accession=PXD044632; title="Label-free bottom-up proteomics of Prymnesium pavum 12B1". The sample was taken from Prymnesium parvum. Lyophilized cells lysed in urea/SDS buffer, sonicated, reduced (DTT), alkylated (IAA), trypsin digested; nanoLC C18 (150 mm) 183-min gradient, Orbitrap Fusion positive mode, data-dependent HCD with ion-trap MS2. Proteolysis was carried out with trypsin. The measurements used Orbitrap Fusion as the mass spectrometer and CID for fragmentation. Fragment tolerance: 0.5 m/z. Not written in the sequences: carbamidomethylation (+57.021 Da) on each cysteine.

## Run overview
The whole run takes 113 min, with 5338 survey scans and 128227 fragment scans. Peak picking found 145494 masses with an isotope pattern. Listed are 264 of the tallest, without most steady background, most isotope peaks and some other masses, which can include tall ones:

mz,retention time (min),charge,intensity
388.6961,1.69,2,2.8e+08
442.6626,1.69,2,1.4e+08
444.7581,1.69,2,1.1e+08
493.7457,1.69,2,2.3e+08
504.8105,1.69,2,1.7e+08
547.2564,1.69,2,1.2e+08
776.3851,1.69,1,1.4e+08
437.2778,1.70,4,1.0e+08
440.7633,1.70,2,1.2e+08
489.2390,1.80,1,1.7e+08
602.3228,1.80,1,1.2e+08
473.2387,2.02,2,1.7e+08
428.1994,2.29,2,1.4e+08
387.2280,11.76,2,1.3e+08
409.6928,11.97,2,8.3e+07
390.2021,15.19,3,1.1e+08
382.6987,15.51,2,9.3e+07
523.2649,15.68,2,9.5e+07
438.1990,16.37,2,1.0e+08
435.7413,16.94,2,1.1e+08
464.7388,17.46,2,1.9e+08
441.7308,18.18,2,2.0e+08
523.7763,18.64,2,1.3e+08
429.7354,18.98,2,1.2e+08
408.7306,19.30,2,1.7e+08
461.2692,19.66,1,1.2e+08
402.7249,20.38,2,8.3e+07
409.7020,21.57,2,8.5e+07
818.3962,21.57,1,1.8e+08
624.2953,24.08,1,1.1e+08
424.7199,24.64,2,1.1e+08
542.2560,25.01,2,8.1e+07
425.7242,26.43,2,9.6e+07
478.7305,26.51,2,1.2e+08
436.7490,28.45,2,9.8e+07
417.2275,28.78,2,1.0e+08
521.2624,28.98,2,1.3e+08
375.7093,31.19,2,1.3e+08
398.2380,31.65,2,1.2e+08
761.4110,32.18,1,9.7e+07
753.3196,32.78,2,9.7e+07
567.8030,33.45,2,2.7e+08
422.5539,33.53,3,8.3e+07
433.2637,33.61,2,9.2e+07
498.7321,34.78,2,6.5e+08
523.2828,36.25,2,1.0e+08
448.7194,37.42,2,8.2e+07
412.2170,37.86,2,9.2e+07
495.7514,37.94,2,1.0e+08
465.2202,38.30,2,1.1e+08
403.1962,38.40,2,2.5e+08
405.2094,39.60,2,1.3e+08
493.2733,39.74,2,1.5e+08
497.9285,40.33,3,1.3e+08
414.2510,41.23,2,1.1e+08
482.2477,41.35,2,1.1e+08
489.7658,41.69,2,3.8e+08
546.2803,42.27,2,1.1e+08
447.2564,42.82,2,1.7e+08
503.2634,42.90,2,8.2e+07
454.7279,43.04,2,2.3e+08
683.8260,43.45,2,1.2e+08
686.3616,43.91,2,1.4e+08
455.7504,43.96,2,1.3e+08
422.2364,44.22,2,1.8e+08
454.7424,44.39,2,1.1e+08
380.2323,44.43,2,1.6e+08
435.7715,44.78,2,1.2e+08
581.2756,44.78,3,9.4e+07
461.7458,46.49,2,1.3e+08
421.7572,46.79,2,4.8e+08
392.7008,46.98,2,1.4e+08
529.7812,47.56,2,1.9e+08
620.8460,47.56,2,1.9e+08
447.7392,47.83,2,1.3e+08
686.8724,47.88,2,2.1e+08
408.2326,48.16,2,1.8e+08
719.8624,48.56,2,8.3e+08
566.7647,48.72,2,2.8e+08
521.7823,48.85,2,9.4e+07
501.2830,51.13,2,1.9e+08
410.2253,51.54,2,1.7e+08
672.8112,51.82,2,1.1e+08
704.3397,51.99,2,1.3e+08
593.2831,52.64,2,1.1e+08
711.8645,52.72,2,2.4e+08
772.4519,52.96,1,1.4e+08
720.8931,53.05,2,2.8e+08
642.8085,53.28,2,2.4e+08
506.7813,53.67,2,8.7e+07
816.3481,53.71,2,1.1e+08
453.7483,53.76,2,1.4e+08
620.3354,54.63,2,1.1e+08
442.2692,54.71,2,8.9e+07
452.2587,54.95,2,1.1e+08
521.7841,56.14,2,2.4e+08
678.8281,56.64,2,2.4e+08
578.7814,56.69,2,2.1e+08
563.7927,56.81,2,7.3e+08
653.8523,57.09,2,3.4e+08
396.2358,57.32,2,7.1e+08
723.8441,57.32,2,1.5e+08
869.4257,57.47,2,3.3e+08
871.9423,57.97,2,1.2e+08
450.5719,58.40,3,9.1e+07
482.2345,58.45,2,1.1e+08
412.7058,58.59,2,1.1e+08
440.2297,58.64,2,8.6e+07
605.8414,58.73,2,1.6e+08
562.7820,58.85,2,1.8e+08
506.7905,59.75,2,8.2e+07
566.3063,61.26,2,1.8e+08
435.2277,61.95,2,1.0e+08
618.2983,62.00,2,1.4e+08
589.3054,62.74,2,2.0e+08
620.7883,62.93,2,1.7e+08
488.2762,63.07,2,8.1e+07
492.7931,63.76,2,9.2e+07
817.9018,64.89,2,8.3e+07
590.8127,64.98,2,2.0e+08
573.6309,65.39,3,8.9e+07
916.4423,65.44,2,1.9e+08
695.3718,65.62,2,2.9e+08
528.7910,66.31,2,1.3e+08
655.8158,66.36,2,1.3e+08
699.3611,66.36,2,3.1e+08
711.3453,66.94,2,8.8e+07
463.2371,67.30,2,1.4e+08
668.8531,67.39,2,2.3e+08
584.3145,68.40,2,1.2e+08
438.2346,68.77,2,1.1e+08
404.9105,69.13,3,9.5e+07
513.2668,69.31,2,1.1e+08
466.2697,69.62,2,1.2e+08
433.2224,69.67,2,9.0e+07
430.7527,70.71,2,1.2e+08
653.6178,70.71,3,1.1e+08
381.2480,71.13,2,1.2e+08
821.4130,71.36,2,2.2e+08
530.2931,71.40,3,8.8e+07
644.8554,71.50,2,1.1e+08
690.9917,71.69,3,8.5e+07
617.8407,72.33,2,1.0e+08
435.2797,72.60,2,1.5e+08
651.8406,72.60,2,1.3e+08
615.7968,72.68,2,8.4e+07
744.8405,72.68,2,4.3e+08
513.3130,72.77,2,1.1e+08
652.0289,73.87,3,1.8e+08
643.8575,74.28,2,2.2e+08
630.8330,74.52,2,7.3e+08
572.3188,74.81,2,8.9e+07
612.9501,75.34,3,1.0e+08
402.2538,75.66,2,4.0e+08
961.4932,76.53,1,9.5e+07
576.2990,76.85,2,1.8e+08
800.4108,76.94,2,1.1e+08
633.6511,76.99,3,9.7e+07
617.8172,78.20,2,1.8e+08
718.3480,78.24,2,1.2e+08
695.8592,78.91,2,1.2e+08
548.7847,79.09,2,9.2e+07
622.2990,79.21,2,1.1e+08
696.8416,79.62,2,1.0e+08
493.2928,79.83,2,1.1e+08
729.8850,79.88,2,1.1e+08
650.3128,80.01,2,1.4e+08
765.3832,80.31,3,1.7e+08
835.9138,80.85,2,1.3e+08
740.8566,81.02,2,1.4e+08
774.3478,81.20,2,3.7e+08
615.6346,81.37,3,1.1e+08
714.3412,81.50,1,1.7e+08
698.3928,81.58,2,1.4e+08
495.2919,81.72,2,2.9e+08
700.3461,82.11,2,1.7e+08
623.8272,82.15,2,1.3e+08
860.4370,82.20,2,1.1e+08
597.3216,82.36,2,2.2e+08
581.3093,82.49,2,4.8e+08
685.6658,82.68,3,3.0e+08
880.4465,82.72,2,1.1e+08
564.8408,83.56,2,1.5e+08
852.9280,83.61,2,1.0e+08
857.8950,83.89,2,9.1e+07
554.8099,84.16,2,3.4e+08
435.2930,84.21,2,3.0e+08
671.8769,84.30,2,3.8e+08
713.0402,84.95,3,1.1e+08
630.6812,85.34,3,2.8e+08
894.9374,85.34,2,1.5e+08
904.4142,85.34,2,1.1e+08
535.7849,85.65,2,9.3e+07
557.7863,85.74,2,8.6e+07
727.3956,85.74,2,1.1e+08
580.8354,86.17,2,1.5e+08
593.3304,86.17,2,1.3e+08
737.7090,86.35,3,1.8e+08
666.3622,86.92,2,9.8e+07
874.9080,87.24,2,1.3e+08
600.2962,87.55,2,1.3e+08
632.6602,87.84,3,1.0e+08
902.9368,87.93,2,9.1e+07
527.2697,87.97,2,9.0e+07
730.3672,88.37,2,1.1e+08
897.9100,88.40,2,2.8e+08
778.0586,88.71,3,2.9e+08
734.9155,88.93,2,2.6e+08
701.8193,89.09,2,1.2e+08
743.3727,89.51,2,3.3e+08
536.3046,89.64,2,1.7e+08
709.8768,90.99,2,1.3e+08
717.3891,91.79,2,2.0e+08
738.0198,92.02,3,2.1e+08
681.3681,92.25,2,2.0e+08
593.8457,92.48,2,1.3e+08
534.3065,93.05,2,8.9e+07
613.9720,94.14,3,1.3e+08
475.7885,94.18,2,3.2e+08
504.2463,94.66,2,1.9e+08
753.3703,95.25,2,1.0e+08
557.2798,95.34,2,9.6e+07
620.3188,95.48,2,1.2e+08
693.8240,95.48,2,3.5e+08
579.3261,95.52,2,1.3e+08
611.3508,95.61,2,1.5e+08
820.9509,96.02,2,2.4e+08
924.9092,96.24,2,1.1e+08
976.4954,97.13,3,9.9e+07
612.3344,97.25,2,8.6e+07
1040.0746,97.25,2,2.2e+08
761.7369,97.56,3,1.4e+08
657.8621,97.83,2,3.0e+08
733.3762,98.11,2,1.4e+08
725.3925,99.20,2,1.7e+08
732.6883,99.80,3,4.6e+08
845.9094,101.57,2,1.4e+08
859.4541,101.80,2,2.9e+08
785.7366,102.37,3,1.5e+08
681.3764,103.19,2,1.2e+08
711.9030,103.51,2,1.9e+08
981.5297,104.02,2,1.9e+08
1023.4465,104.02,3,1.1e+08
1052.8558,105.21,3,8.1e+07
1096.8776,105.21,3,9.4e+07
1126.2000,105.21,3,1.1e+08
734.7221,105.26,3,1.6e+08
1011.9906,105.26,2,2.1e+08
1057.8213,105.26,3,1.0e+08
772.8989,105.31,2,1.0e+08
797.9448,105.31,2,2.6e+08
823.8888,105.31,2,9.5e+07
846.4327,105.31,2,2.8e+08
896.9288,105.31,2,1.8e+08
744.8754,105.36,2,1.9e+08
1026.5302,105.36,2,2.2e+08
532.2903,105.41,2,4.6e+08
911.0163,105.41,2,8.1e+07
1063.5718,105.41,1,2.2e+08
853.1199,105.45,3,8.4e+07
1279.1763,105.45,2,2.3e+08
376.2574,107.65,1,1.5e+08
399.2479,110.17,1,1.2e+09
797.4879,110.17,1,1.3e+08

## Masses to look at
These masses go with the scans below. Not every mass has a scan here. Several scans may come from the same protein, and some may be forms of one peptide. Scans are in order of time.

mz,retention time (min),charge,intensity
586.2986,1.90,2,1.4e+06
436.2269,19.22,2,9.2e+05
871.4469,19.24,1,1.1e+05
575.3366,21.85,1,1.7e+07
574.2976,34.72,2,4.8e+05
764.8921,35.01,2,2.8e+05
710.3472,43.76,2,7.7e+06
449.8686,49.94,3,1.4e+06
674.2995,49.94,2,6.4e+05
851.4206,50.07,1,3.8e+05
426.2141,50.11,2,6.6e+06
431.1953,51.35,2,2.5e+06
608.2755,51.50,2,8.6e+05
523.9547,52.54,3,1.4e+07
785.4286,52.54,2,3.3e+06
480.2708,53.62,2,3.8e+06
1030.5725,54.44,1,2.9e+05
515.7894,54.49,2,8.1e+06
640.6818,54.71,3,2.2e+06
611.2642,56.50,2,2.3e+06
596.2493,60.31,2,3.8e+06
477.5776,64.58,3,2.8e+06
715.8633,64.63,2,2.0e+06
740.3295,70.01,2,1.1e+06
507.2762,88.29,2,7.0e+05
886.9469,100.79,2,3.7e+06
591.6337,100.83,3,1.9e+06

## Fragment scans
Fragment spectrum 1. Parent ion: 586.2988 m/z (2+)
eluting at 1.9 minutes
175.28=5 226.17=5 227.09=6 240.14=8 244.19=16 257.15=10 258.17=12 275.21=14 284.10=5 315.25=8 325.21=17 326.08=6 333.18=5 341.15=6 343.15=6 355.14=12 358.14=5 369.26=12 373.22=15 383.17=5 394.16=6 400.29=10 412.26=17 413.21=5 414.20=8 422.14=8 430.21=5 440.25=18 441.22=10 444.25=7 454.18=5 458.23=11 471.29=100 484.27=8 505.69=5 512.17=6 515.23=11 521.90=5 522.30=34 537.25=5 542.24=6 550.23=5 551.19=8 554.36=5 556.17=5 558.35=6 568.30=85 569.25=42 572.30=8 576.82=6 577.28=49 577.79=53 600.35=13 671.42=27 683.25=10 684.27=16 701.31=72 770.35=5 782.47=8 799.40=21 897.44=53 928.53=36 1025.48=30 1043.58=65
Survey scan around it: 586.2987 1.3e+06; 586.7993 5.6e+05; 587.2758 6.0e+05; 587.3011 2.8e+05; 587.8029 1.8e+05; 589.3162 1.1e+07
Match: KDEQAEPVQK [secure, 99%]
Source protein: Uncharacterized protein (AB1Y20_006408, A0AB34J4F5)
Annotated peaks: 471.29 y4, 701.31 b6, 1043.58 y9, 577.79 p-H2O++, 897.44 b8, 928.53 y8, 522.30 y9++, 1025.48 b9, 671.42 y6, 799.40 y7, 244.19 b2, 684.27 b6-NH3, 373.22 b3, 275.21 y2, 600.35 y5, 258.17 y2-NH3, 355.14 b3-H2O, 683.25 b6-H2O, 400.29 y7++, 257.15 y2-H2O, 782.47 y7-NH3, 572.30 b5, 484.27 b4-NH3, 227.09 b2-NH3, 770.35 a7, 226.17 b2-H2O, 554.36 b5-H2O

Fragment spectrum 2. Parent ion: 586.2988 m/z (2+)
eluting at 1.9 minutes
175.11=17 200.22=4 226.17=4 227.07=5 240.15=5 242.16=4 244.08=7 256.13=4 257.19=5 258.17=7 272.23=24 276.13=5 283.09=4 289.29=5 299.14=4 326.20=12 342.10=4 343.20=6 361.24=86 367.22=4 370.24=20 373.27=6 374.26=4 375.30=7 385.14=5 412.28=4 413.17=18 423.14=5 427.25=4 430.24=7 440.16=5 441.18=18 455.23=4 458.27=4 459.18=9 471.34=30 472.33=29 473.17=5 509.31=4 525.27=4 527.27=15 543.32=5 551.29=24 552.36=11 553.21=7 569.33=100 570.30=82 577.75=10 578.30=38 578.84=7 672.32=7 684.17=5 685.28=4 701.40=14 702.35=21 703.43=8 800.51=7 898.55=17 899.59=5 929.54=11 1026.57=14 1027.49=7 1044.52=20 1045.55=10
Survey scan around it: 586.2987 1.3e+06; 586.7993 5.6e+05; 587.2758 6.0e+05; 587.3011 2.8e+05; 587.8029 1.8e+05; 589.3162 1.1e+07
Same precursor as scan 1 and at about the same time. Recurring here: scan 1's b2, b3, b6 and y4.
Match: KDEQAEPVQK [probable, 90%]
Source protein: Uncharacterized protein (AB1Y20_006408, A0AB34J4F5)
Annotated peaks: 471.34 y4, 1026.57 y9-NH3, 701.40 b6, 244.08 b2, 258.17 y2-NH3, 1027.49 y9-NH3 iso1, 373.27 b3, 257.19 y2-H2O, 227.07 b2-NH3, 226.17 b2-H2O

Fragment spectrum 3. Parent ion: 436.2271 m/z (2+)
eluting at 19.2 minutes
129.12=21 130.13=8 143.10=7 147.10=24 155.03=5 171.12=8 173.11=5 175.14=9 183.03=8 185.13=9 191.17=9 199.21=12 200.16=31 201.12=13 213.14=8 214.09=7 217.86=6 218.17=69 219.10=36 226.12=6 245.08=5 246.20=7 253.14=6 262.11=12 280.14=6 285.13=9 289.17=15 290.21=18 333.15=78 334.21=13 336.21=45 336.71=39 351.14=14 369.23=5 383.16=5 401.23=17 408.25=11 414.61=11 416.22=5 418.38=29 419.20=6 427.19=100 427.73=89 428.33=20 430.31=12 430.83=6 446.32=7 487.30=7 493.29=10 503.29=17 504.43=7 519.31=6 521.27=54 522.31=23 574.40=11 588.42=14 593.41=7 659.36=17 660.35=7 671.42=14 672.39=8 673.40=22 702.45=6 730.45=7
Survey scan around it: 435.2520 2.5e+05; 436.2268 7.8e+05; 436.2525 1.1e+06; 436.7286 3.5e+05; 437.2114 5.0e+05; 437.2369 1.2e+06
Match: EAPAGIADK [secure, 99%]
Source protein: Uncharacterized protein (AB1Y20_006408, A0AB34J4F5)
Annotated peaks: 427.19 p-H2O++, 333.15 y3, 521.27 b6-H2O, 336.21 y7++, 147.10 y1, 522.31 b6-H2O iso1, 129.12 y1-H2O, 503.29 y5, 671.42 y7, 351.14 b4-H2O, 201.12 b2, 262.11 y2, 408.25 b5-H2O, 574.40 y6, 672.39 y7 iso1, 183.03 b2-H2O, 446.32 y4, 504.43 y5 iso1, 280.14 b3-H2O, 173.11 a2, 245.08 y2-NH3, 369.23 b4

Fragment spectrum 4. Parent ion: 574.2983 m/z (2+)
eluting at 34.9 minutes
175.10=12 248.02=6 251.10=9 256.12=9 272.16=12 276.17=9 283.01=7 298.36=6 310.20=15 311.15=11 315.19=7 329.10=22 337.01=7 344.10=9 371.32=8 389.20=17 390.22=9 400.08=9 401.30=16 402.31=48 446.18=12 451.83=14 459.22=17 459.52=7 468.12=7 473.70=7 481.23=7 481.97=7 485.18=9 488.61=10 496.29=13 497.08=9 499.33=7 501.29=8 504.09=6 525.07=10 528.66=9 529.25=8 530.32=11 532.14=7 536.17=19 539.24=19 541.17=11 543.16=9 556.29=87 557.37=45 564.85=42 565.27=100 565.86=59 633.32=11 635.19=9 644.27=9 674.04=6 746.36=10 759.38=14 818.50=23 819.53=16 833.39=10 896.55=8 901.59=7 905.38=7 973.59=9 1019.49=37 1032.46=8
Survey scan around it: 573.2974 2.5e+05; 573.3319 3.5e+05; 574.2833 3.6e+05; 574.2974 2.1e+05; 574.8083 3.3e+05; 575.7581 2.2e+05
Match: KGESIEDTIR [secure, 99%]
Source protein: aspartate carbamoyltransferase (AB1Y20_010463, A0AB34ISB7)
Annotated peaks: 565.27 p-H2O++, 402.31 b4, 1019.49 y9, 389.20 y3, 759.38 b7, 175.10 y1, 633.32 y5, 833.39 y7, 746.36 y6, 973.59 b9, 644.27 b6, 315.19 b3, 481.97 y8++

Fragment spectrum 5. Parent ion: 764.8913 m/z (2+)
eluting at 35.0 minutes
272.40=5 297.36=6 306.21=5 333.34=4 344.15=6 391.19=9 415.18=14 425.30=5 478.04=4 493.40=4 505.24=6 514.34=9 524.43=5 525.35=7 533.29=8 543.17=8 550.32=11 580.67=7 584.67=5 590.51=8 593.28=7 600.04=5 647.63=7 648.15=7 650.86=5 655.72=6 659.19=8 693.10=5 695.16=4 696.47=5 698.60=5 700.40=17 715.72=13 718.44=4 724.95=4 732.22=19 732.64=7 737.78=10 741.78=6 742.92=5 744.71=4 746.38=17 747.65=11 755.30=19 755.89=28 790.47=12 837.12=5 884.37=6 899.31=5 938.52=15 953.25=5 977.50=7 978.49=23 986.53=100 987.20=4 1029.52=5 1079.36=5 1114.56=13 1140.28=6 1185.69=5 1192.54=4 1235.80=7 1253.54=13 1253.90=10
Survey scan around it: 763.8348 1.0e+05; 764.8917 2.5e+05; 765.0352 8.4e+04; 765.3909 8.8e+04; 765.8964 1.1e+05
Match: VEDAKPVAQLSDEK [secure, 99%]
Source protein: Uncharacterized protein (AB1Y20_006408, A0AB34J4F5)
Annotated peaks: 986.53 y9, 755.89 p-H2O++, 938.52 b9, 415.18 b4, 715.72 y13++, 1253.54 b12, 1114.56 y10, 790.47 y7, 391.19 y3, 543.17 b5, 525.35 b5-H2O, 344.15 b3, 1185.69 y11, 650.86 y12++, 478.04 y4

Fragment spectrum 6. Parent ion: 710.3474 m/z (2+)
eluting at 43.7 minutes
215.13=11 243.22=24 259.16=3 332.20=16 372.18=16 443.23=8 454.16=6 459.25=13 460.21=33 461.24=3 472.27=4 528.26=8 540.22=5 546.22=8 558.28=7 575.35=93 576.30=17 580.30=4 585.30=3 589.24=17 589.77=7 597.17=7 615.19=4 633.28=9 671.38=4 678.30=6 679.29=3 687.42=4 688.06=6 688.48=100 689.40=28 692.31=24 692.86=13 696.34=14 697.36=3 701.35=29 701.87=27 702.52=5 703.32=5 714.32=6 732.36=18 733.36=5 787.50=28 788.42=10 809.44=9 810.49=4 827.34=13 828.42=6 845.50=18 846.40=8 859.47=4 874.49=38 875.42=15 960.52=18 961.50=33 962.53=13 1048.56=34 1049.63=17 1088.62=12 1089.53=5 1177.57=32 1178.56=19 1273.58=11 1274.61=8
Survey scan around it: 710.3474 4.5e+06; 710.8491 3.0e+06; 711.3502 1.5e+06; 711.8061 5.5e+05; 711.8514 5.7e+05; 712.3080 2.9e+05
Match: LEESSSVLDQGQK [secure, 99%]
Source protein: V-type proton ATPase subunit a (AB1Y20_021583, A0AB34JLY0)
Annotated peaks: 688.48 y6, 575.35 y5, 874.49 y8, 1048.56 y10, 961.50 y9, 460.21 y4, 1177.57 y11, 701.35 p-H2O++, 787.50 y7, 689.40 y6 iso1, 243.22 b2, 1178.56 y11 iso1, 845.50 b8, 960.52 b9, 732.36 b7, 589.24 y11++, 1049.63 y10 iso1, 576.30 y5 iso1, 332.20 y3, 372.18 b3, 875.42 y8 iso1, 962.53 y9 iso1, 459.25 b4, 1088.62 b10, 215.13 a2, 1273.58 b12, 788.42 y7 iso1, 633.28 b6, 546.22 b5, 528.26 b5-H2O, 443.23 y4-NH3, 1274.61 b12 iso1, 846.40 b8 iso1, 558.28 y5-NH3, 714.32 b7-H2O, 733.36 b7 iso1, 1089.53 b10 iso1, 615.19 b6-H2O, 671.38 y6-NH3, 580.30 y11-H2O++, 461.24 y4 iso1

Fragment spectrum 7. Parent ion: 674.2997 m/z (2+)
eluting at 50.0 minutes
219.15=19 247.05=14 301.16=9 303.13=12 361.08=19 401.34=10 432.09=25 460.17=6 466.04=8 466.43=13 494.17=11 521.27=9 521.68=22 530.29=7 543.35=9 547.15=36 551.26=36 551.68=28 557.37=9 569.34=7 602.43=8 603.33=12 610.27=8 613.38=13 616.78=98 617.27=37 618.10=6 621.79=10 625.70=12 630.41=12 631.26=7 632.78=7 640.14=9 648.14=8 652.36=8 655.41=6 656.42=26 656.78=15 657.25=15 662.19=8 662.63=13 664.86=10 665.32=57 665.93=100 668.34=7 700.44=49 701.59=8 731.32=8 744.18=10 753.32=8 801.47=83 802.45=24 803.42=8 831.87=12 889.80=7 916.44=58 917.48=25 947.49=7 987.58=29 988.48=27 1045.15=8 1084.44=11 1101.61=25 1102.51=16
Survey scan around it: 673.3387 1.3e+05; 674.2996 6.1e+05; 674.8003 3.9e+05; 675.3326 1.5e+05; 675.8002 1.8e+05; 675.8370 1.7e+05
Match: DMNADTSFYKR [secure, 99%]
Source protein: V-type proton ATPase subunit a (AB1Y20_021583, A0AB34JLY0)
Annotated peaks: 616.78 y10++, 801.47 y6, 916.44 y7, 665.32 p-H2O++, 700.44 y5, 551.26 y9++, 547.15 b5, 987.58 y8, 432.09 b4, 917.48 y7 iso1, 1101.61 y9, 802.45 y6 iso1, 361.08 b3, 219.15 a2, 1102.51 y9 iso1, 247.05 b2, 613.38 y4, 466.43 y3, 303.13 y2, 494.17 y8++, 401.34 y6++, 701.59 y5 iso1, 648.14 b6, 530.29 b5-NH3

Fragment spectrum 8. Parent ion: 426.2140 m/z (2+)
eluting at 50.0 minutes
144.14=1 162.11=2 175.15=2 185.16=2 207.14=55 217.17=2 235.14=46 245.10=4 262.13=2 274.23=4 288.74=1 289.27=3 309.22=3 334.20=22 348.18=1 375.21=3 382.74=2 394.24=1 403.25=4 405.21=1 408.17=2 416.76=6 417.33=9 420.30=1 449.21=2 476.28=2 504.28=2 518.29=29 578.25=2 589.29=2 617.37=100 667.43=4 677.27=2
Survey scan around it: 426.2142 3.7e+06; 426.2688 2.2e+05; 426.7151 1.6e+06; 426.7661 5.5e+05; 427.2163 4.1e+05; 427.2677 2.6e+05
Match: SFVDEVR [secure, 99%]
Source protein: V-type proton ATPase subunit a (AB1Y20_021583, A0AB34JLY0)
Annotated peaks: 617.37 y5, 207.14 a2, 235.14 b2, 518.29 y4, 334.20 b3, 417.33 p-H2O++, 403.25 y3, 274.23 y2, 309.22 y5++, 175.15 y1

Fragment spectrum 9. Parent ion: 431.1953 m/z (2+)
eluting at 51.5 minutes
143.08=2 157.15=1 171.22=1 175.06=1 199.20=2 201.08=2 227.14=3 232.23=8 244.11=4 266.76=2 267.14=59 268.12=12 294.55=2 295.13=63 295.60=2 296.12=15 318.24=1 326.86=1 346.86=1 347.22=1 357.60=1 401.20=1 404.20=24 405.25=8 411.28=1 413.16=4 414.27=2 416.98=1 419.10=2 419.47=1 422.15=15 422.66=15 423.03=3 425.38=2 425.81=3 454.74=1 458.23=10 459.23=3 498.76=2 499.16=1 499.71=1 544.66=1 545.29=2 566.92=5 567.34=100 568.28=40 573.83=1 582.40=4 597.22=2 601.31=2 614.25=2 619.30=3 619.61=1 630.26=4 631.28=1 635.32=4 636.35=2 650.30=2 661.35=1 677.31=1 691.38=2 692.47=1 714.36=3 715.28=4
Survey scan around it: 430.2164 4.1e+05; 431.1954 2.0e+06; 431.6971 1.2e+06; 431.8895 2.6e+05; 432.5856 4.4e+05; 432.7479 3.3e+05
Match: FFYGDGR [secure, 99%]
Source protein: V-type proton ATPase subunit a (AB1Y20_021583, A0AB34JLY0)
Annotated peaks: 567.34 y5, 295.13 b2, 267.14 a2, 568.28 y5 iso1, 404.20 y4, 422.15 p-H2O++, 458.23 b3, 405.25 y4 iso1, 232.23 y2, 630.26 b5, 459.23 b3 iso1, 714.36 y6, 631.28 b5 iso1

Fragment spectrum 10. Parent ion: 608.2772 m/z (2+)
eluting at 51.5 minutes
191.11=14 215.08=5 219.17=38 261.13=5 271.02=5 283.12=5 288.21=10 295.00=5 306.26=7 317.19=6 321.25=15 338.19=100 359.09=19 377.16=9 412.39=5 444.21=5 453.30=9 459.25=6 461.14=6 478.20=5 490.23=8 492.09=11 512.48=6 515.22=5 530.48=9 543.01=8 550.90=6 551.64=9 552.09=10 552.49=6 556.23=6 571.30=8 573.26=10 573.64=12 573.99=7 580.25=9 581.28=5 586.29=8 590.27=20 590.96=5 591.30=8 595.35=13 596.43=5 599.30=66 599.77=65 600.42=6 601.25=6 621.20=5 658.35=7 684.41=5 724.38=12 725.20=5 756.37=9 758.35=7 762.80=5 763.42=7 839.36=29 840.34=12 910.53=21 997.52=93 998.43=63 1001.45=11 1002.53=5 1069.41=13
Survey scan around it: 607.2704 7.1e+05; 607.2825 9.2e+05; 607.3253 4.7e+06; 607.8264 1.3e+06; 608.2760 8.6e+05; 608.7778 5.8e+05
Match: FASADEYDAVK [secure, 99%]
Source protein: aspartate carbamoyltransferase (AB1Y20_010463, A0AB34ISB7)
Annotated peaks: 997.52 y9, 599.30 p-H2O++, 998.43 y9 iso1, 219.17 b2, 839.36 y7, 910.53 y8, 359.09 b4-H2O, 191.11 a2, 1069.41 b10, 595.35 y5, 840.34 y7 iso1, 724.38 y6, 492.09 b5, 288.21 b3-H2O, 756.37 a7, 377.16 b4, 490.23 y9-H2O++, 306.26 b3, 317.19 y3, 596.43 y5 iso1, 725.20 y6 iso1, 621.20 b6

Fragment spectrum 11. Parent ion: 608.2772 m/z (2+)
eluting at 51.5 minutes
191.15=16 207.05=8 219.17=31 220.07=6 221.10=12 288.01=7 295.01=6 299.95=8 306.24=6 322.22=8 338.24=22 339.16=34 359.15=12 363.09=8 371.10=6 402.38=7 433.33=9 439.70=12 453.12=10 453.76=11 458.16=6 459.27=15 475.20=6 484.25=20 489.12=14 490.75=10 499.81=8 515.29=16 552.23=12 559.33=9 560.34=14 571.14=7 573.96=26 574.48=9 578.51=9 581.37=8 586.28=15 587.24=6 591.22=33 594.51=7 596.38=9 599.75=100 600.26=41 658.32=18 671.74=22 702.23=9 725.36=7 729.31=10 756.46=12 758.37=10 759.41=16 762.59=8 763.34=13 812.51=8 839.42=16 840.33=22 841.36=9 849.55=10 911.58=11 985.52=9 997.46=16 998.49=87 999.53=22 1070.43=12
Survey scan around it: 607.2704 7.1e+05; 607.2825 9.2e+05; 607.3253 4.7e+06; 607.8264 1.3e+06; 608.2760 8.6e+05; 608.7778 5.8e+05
Same precursor as scan 10 and at about the same time. Shared peaks include scan 10's b2, b3, y7 and y9.
Match: FASADEYDAVK [probable, 90%]
Source protein: aspartate carbamoyltransferase (AB1Y20_010463, A0AB34ISB7)
Annotated peaks: 600.26 p-NH3++, 219.17 b2, 997.46 y9, 839.42 y7, 191.15 a2, 359.15 b4-H2O, 288.01 b3-H2O, 475.20 b5-NH3, 306.24 b3

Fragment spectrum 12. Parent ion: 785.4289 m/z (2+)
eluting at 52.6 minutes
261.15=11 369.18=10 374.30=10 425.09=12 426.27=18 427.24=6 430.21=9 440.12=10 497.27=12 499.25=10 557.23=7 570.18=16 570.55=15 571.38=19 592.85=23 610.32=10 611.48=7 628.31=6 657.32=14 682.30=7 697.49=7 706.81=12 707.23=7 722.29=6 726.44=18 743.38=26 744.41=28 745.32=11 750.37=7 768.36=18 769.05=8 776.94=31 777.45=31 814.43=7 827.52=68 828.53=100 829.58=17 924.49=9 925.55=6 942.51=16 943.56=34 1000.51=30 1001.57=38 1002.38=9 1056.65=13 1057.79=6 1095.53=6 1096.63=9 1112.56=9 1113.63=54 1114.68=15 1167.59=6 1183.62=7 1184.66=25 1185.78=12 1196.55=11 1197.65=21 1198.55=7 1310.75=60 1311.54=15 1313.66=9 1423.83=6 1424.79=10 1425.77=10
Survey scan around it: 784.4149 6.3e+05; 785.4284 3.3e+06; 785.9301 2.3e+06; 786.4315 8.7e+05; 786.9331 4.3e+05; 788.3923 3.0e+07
Match: ASVEAGLDTRPVINK [secure, 99%]
Source protein: V-type proton ATPase subunit a (AB1Y20_021583, A0AB34JLY0)
Annotated peaks: 827.52 y7, 1000.51 b10, 743.38 b8, 726.44 y6, 942.51 y8, 570.55 y5, 657.32 y12++, 497.27 b6-H2O, 261.15 y2, 1196.55 b12, 369.18 b4-H2O, 610.32 b7-H2O, 374.30 y3, 924.49 y8-H2O, 430.21 a5, 1112.56 y10, 697.49 y13-H2O++, 1183.62 y11, 1095.53 y10-NH3, 1423.83 b14, 628.31 b7

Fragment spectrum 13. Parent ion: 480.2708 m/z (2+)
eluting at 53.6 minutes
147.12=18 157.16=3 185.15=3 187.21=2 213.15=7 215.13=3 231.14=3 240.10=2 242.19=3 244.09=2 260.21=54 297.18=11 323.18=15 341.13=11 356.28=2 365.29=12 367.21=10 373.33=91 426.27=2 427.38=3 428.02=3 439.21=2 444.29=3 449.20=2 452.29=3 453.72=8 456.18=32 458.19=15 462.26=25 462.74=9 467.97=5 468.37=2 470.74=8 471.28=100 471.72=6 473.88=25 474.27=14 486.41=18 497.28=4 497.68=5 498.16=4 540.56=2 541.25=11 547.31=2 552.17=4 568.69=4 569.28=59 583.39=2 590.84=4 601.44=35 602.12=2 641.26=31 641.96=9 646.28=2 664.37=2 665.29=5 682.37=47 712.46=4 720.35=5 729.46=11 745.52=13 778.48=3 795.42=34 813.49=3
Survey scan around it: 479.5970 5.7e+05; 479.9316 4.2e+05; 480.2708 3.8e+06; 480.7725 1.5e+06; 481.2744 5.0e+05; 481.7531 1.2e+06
Match: ETQDLLLK [secure, 99%]
Source protein: V-type proton ATPase subunit a (AB1Y20_021583, A0AB34JLY0)
Annotated peaks: 471.28 p-H2O++, 373.33 y3, 569.28 b5-H2O, 260.21 y2, 682.37 b6-H2O, 601.44 y5, 795.42 b7-H2O, 456.18 b4-H2O, 486.41 y4, 147.12 y1, 474.27 b4, 365.29 y6++, 341.13 b3-H2O, 729.46 y6, 213.15 b2-H2O, 712.46 y6-NH3, 231.14 b2, 242.19 y2-H2O, 468.37 y4-H2O, 583.39 y5-H2O

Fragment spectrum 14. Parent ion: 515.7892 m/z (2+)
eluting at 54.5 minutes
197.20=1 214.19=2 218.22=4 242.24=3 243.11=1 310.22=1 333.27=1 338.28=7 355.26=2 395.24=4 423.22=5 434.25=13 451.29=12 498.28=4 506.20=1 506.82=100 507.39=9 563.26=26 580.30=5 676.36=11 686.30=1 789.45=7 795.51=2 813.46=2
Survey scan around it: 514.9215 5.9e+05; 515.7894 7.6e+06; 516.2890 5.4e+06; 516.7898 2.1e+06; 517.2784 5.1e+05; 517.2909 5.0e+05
Match: QLLLETDAK [secure, 99%]
Source protein: V-type proton ATPase subunit a (AB1Y20_021583, A0AB34JLY0)
Annotated peaks: 506.82 p-H2O++, 563.26 y5, 434.25 y4, 451.29 b4-NH3, 676.36 y6, 789.45 y7, 338.28 b3-NH3, 580.30 b5-NH3, 218.22 y2, 395.24 y7++, 242.24 b2, 355.26 b3, 795.51 b7-H2O, 813.46 b7, 214.19 a2, 333.27 y3

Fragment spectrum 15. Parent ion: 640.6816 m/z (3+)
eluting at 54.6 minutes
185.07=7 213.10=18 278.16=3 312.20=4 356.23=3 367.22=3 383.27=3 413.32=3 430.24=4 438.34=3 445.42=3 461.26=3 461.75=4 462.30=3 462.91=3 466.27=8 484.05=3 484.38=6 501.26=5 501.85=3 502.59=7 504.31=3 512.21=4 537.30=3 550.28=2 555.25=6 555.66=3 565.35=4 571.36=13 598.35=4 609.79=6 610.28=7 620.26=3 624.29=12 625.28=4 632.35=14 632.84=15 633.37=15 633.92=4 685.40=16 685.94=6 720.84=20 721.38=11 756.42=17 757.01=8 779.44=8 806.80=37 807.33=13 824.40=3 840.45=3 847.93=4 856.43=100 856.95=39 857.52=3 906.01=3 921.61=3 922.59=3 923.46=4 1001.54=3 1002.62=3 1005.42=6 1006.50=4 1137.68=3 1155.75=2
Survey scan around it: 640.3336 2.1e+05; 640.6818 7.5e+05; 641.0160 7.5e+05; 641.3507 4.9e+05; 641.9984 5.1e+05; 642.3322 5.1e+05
Match: no confident match

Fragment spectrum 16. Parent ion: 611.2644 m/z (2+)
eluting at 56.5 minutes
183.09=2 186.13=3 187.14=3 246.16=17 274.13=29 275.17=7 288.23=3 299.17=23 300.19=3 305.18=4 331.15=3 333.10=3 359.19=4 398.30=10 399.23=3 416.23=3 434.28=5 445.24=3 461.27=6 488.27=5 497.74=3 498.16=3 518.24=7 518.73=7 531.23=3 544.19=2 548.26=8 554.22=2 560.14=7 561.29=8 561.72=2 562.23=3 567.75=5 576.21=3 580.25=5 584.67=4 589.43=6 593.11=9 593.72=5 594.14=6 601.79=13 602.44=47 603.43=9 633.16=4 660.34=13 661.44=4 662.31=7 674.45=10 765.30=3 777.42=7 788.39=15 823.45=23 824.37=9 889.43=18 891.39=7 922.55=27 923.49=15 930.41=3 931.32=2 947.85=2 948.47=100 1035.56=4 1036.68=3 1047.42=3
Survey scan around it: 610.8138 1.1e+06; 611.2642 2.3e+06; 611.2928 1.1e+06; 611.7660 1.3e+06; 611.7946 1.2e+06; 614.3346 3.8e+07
Match: SWGNDNSWGAK [secure, 99%]
Source protein: Uncharacterized protein (AB1Y20_006408, A0AB34J4F5)
Annotated peaks: 948.47 y9, 602.44 p-H2O++, 274.13 b2, 246.16 a2, 674.45 b6, 548.26 y5, 662.31 y6, 891.39 y8, 560.14 b5, 777.42 y7, 461.27 y4, 567.75 y10++, 445.24 b4, 1047.42 a10, 531.23 y5-NH3, 331.15 b3

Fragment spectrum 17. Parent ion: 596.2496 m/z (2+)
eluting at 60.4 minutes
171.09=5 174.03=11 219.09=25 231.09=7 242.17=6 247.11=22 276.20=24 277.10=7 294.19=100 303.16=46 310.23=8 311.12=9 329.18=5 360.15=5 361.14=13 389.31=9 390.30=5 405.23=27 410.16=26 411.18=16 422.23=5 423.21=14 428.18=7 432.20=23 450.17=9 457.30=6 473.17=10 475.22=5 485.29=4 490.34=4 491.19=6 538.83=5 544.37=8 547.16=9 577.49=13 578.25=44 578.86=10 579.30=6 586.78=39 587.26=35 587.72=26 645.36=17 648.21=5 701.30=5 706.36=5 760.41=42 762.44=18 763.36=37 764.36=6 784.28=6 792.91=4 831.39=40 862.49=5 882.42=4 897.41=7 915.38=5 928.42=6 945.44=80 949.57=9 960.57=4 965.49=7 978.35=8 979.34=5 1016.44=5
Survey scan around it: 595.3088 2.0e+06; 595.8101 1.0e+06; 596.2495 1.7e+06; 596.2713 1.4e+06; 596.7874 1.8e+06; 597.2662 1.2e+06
Compared with scan 7, the neutral mass is about 156.10 Da lighter. Recurring here: scan 7's b2, b3, b4, b5 and b6. Shifted by that mass: that scan's y3 to 310.23 (y2 here), y4 to 457.30 (y3 here), y5 to 544.37 (y4 here), y6 to 645.36 (y5 here), y7 to 760.41 (y6 here).
Match: DMNADTSFYK [secure, 99%]
Source protein: V-type proton ATPase subunit a (AB1Y20_021583, A0AB34JLY0)
Annotated peaks: 945.44 y8, 760.41 y6, 831.39 y7, 586.78 p-H2O++, 219.09 a2, 432.20 b4, 247.11 b2, 645.36 y5, 361.14 b3, 473.17 y8++, 547.16 b5, 544.37 y4, 310.23 y2, 457.30 y3, 928.42 y8-NH3, 538.83 y9++, 648.21 b6, 882.42 b8

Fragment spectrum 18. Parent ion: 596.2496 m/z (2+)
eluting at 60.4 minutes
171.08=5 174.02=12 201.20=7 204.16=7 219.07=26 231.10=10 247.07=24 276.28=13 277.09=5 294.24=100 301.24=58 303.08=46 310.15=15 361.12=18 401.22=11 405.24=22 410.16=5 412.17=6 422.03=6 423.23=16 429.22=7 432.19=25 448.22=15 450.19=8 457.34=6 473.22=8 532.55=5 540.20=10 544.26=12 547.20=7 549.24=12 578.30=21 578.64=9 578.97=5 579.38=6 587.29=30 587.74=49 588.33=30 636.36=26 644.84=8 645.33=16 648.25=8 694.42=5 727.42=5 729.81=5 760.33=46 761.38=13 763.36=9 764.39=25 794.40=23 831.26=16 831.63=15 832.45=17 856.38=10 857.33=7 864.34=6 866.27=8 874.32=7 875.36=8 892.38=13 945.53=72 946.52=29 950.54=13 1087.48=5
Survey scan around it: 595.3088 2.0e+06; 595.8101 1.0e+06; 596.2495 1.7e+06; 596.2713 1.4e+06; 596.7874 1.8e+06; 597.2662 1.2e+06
The same precursor as scan 17 and at about the same time. The peaks in common include that scan's y2, y3, y4, y5, y6, y7, y8 and y8++.
Match: DMNADTSFYK [secure, 99%]
Source protein: V-type proton ATPase subunit a (AB1Y20_021583, A0AB34JLY0)
Annotated peaks: 945.53 y8, 587.74 p-H2O++, 760.33 y6, 946.52 y8 iso1, 219.07 a2, 432.19 b4, 247.07 b2, 361.12 b3, 645.33 y5, 831.26 y7, 310.15 y2, 761.38 y6 iso1, 544.26 y4, 473.22 y8++, 648.25 b6, 547.20 b5, 457.34 y3, 864.34 b8-H2O

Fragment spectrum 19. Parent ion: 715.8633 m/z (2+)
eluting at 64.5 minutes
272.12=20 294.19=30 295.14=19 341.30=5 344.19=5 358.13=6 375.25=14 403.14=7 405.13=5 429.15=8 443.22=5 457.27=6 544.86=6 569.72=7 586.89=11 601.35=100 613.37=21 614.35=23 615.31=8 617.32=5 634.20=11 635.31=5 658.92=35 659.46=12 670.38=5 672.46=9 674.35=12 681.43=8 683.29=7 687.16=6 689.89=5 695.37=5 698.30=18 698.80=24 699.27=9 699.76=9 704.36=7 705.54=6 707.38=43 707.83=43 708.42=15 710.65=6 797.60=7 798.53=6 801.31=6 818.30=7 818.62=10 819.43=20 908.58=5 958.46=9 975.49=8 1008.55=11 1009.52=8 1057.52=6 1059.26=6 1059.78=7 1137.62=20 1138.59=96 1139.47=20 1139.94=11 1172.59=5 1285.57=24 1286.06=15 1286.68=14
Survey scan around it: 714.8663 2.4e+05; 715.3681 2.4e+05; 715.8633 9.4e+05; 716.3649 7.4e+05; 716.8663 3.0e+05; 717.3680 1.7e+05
Match: DDILRPSPNEFK [secure, 99%]
Source protein: V-type proton ATPase subunit a (AB1Y20_021583, A0AB34JLY0)
Annotated peaks: 707.83 p-NH3++, 294.19 y2, 613.37 b5, 1137.62 b10, 634.20 y5, 1008.55 b9, 818.62 y7, 1009.52 b9 iso1, 429.15 a4, 797.60 b7, 704.36 y6-NH3, 801.31 y7-NH3, 457.27 b4, 635.31 y5 iso1, 405.13 y3-H2O, 617.32 y5-NH3, 344.19 b3

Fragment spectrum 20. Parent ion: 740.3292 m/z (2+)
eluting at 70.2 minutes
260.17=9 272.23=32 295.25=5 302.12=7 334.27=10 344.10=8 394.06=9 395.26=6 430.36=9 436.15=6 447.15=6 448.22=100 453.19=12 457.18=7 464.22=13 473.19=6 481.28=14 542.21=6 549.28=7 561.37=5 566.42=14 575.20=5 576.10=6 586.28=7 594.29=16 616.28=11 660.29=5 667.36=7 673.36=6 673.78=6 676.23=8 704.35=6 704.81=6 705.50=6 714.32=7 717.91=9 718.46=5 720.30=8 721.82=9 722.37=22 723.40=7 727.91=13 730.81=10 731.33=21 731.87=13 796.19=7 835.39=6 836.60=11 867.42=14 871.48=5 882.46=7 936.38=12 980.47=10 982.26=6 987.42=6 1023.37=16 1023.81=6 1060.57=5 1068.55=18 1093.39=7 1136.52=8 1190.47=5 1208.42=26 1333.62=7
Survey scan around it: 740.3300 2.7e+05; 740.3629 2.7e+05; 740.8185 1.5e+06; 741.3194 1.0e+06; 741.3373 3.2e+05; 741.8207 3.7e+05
Match: VDEISTDFDADPR [secure, 99%]
Source protein: aspartate carbamoyltransferase (AB1Y20_010463, A0AB34ISB7)
Annotated peaks: 272.23 y2, 1208.42 b11, 731.33 p-H2O++, 1023.37 y9, 936.38 y8, 720.30 y6, 1136.52 y10, 344.10 b3, 457.18 b4, 1093.39 b10, 835.39 y7, 1190.47 b11-H2O

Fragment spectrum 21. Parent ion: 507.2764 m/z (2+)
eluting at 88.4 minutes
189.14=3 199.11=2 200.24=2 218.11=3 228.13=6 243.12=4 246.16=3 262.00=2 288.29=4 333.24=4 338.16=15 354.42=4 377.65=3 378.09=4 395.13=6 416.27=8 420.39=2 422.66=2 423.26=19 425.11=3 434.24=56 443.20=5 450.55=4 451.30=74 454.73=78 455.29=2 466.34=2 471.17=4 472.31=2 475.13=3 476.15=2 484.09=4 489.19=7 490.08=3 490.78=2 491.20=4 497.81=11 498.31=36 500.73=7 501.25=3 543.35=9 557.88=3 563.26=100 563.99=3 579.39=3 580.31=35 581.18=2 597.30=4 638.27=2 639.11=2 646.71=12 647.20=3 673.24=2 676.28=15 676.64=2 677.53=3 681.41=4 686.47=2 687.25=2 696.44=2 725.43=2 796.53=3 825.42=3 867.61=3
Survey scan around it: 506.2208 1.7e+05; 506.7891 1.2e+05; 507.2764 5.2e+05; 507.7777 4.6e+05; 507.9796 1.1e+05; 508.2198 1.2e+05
Against scan 14, the neutral mass is about 17.03 Da lighter. The peaks in common include scan 14's y2, y3, y4, y5 and y6. Moved by the same mass: that scan's b3 to 338.16, b7 to 796.53.
Match: [Gln->pyro-Glu]-QLLLETDAK [secure, 99%]
Source protein: V-type proton ATPase subunit a (AB1Y20_021583, A0AB34JLY0)
Annotated peaks: 563.26 y5, 451.30 b4, 434.24 y4, 498.31 p-H2O++, 580.31 b5, 423.26 a4, 338.16 b3, 676.28 y6, 416.27 y4-H2O, 681.41 b6, 333.24 y3, 218.11 y2, 796.53 b7, 581.18 b5 iso1

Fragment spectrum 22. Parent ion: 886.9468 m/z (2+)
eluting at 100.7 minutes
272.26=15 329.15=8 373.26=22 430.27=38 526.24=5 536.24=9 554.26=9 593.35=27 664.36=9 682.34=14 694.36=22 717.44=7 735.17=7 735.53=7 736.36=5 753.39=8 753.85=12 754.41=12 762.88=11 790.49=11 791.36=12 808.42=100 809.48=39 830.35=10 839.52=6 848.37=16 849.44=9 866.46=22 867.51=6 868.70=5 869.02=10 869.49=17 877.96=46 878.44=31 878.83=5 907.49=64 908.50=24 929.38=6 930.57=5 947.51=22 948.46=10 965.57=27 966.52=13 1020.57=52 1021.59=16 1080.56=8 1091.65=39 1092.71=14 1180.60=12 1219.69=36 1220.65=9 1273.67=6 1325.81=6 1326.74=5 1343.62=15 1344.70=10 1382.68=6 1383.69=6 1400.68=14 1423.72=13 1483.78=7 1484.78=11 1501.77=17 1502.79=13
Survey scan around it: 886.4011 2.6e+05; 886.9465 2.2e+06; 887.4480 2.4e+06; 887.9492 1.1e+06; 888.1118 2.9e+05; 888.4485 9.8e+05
Match: FTTGFQALVNTYGTPR [secure, 99%]
Source protein: V-type proton ATPase subunit a (AB1Y20_021583, A0AB34JLY0)
Annotated peaks: 808.42 y7, 907.49 y8, 1020.57 y9, 877.96 p-H2O++, 809.48 y7 iso1, 1091.65 y10, 430.27 y4, 1219.69 y11, 593.35 y5, 965.57 b9, 908.50 y8 iso1, 947.51 b9-H2O, 866.46 b8, 373.26 y3, 694.36 y6, 1501.77 b14, 848.37 b8-H2O, 1021.59 y9 iso1, 272.26 y2, 1343.62 b12, 1092.71 y10 iso1, 1400.68 b13, 682.34 b6, 966.52 b9 iso1, 1423.72 y13, 1502.79 b14 iso1, 791.36 y7-NH3, 1180.60 b11, 790.49 y7-H2O, 762.88 y14++, 1484.78 b14-NH3, 1344.70 b12 iso1, 536.24 b5-H2O, 1220.65 y11 iso1, 664.36 b6-H2O, 554.26 b5, 753.39 b7, 735.53 b7-H2O, 1483.78 b14-H2O, 1383.69 b13-NH3, 867.51 b8 iso1, 1325.81 b12-H2O, 1382.68 b13-H2O, 526.24 a5

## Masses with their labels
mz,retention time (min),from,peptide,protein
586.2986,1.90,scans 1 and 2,KDEQAEPVQK,Uncharacterized protein (A0AB34J4F5)
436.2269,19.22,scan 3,EAPAGIADK,Uncharacterized protein (A0AB34J4F5)
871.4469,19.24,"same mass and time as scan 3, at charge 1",EAPAGIADK,Uncharacterized protein (A0AB34J4F5)
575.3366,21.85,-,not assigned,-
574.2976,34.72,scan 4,KGESIEDTIR,aspartate carbamoyltransferase (A0AB34ISB7)
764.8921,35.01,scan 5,VEDAKPVAQLSDEK,Uncharacterized protein (A0AB34J4F5)
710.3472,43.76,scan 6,LEESSSVLDQGQK,V-type proton ATPase subunit a (A0AB34JLY0)
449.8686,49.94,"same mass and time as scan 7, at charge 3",DMNADTSFYKR,V-type proton ATPase subunit a (A0AB34JLY0)
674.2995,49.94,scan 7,DMNADTSFYKR,V-type proton ATPase subunit a (A0AB34JLY0)
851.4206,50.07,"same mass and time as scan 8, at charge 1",SFVDEVR,V-type proton ATPase subunit a (A0AB34JLY0)
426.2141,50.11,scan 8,SFVDEVR,V-type proton ATPase subunit a (A0AB34JLY0)
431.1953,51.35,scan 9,FFYGDGR,V-type proton ATPase subunit a (A0AB34JLY0)
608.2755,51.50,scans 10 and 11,FASADEYDAVK,aspartate carbamoyltransferase (A0AB34ISB7)
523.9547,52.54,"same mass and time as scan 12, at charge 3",ASVEAGLDTRPVINK,V-type proton ATPase subunit a (A0AB34JLY0)
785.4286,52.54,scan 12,ASVEAGLDTRPVINK,V-type proton ATPase subunit a (A0AB34JLY0)
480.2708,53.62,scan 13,ETQDLLLK,V-type proton ATPase subunit a (A0AB34JLY0)
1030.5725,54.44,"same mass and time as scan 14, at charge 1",QLLLETDAK,V-type proton ATPase subunit a (A0AB34JLY0)
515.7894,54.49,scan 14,QLLLETDAK,V-type proton ATPase subunit a (A0AB34JLY0)
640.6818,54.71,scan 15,not assigned,-
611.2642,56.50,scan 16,SWGNDNSWGAK,Uncharacterized protein (A0AB34J4F5)
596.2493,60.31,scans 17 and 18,DMNADTSFYK,V-type proton ATPase subunit a (A0AB34JLY0)
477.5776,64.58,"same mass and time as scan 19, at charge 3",DDILRPSPNEFK,V-type proton ATPase subunit a (A0AB34JLY0)
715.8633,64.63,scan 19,DDILRPSPNEFK,V-type proton ATPase subunit a (A0AB34JLY0)
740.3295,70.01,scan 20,VDEISTDFDADPR,aspartate carbamoyltransferase (A0AB34ISB7)
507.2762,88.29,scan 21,[Gln->pyro-Glu]-QLLLETDAK,V-type proton ATPase subunit a (A0AB34JLY0)
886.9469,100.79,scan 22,FTTGFQALVNTYGTPR,V-type proton ATPase subunit a (A0AB34JLY0)
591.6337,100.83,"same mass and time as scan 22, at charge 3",FTTGFQALVNTYGTPR,V-type proton ATPase subunit a (A0AB34JLY0)

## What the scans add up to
- Scans 1, 2, 3, 5 and 16: 4 peptides of Uncharacterized protein (AB1Y20_006408, A0AB34J4F5). These scans cover residues 32-55, 108-116 and 168-178 of its 228 residues.
- Scans 4, 10, 11 and 20: 3 peptides of aspartate carbamoyltransferase (AB1Y20_010463, A0AB34ISB7). These scans cover residues 96-105, 253-263 and 289-301 of its 330 residues.
- Scans 6, 7, 8, 9, 12, 13, 14, 17, 18, 19, 21 and 22: 10 peptides of V-type proton ATPase subunit a (AB1Y20_021583, A0AB34JLY0). These scans cover residues 39-56, 108-115, 203-211, 269-281, 344-358, 374-389, 651-662 and 831-837 of its 854 residues.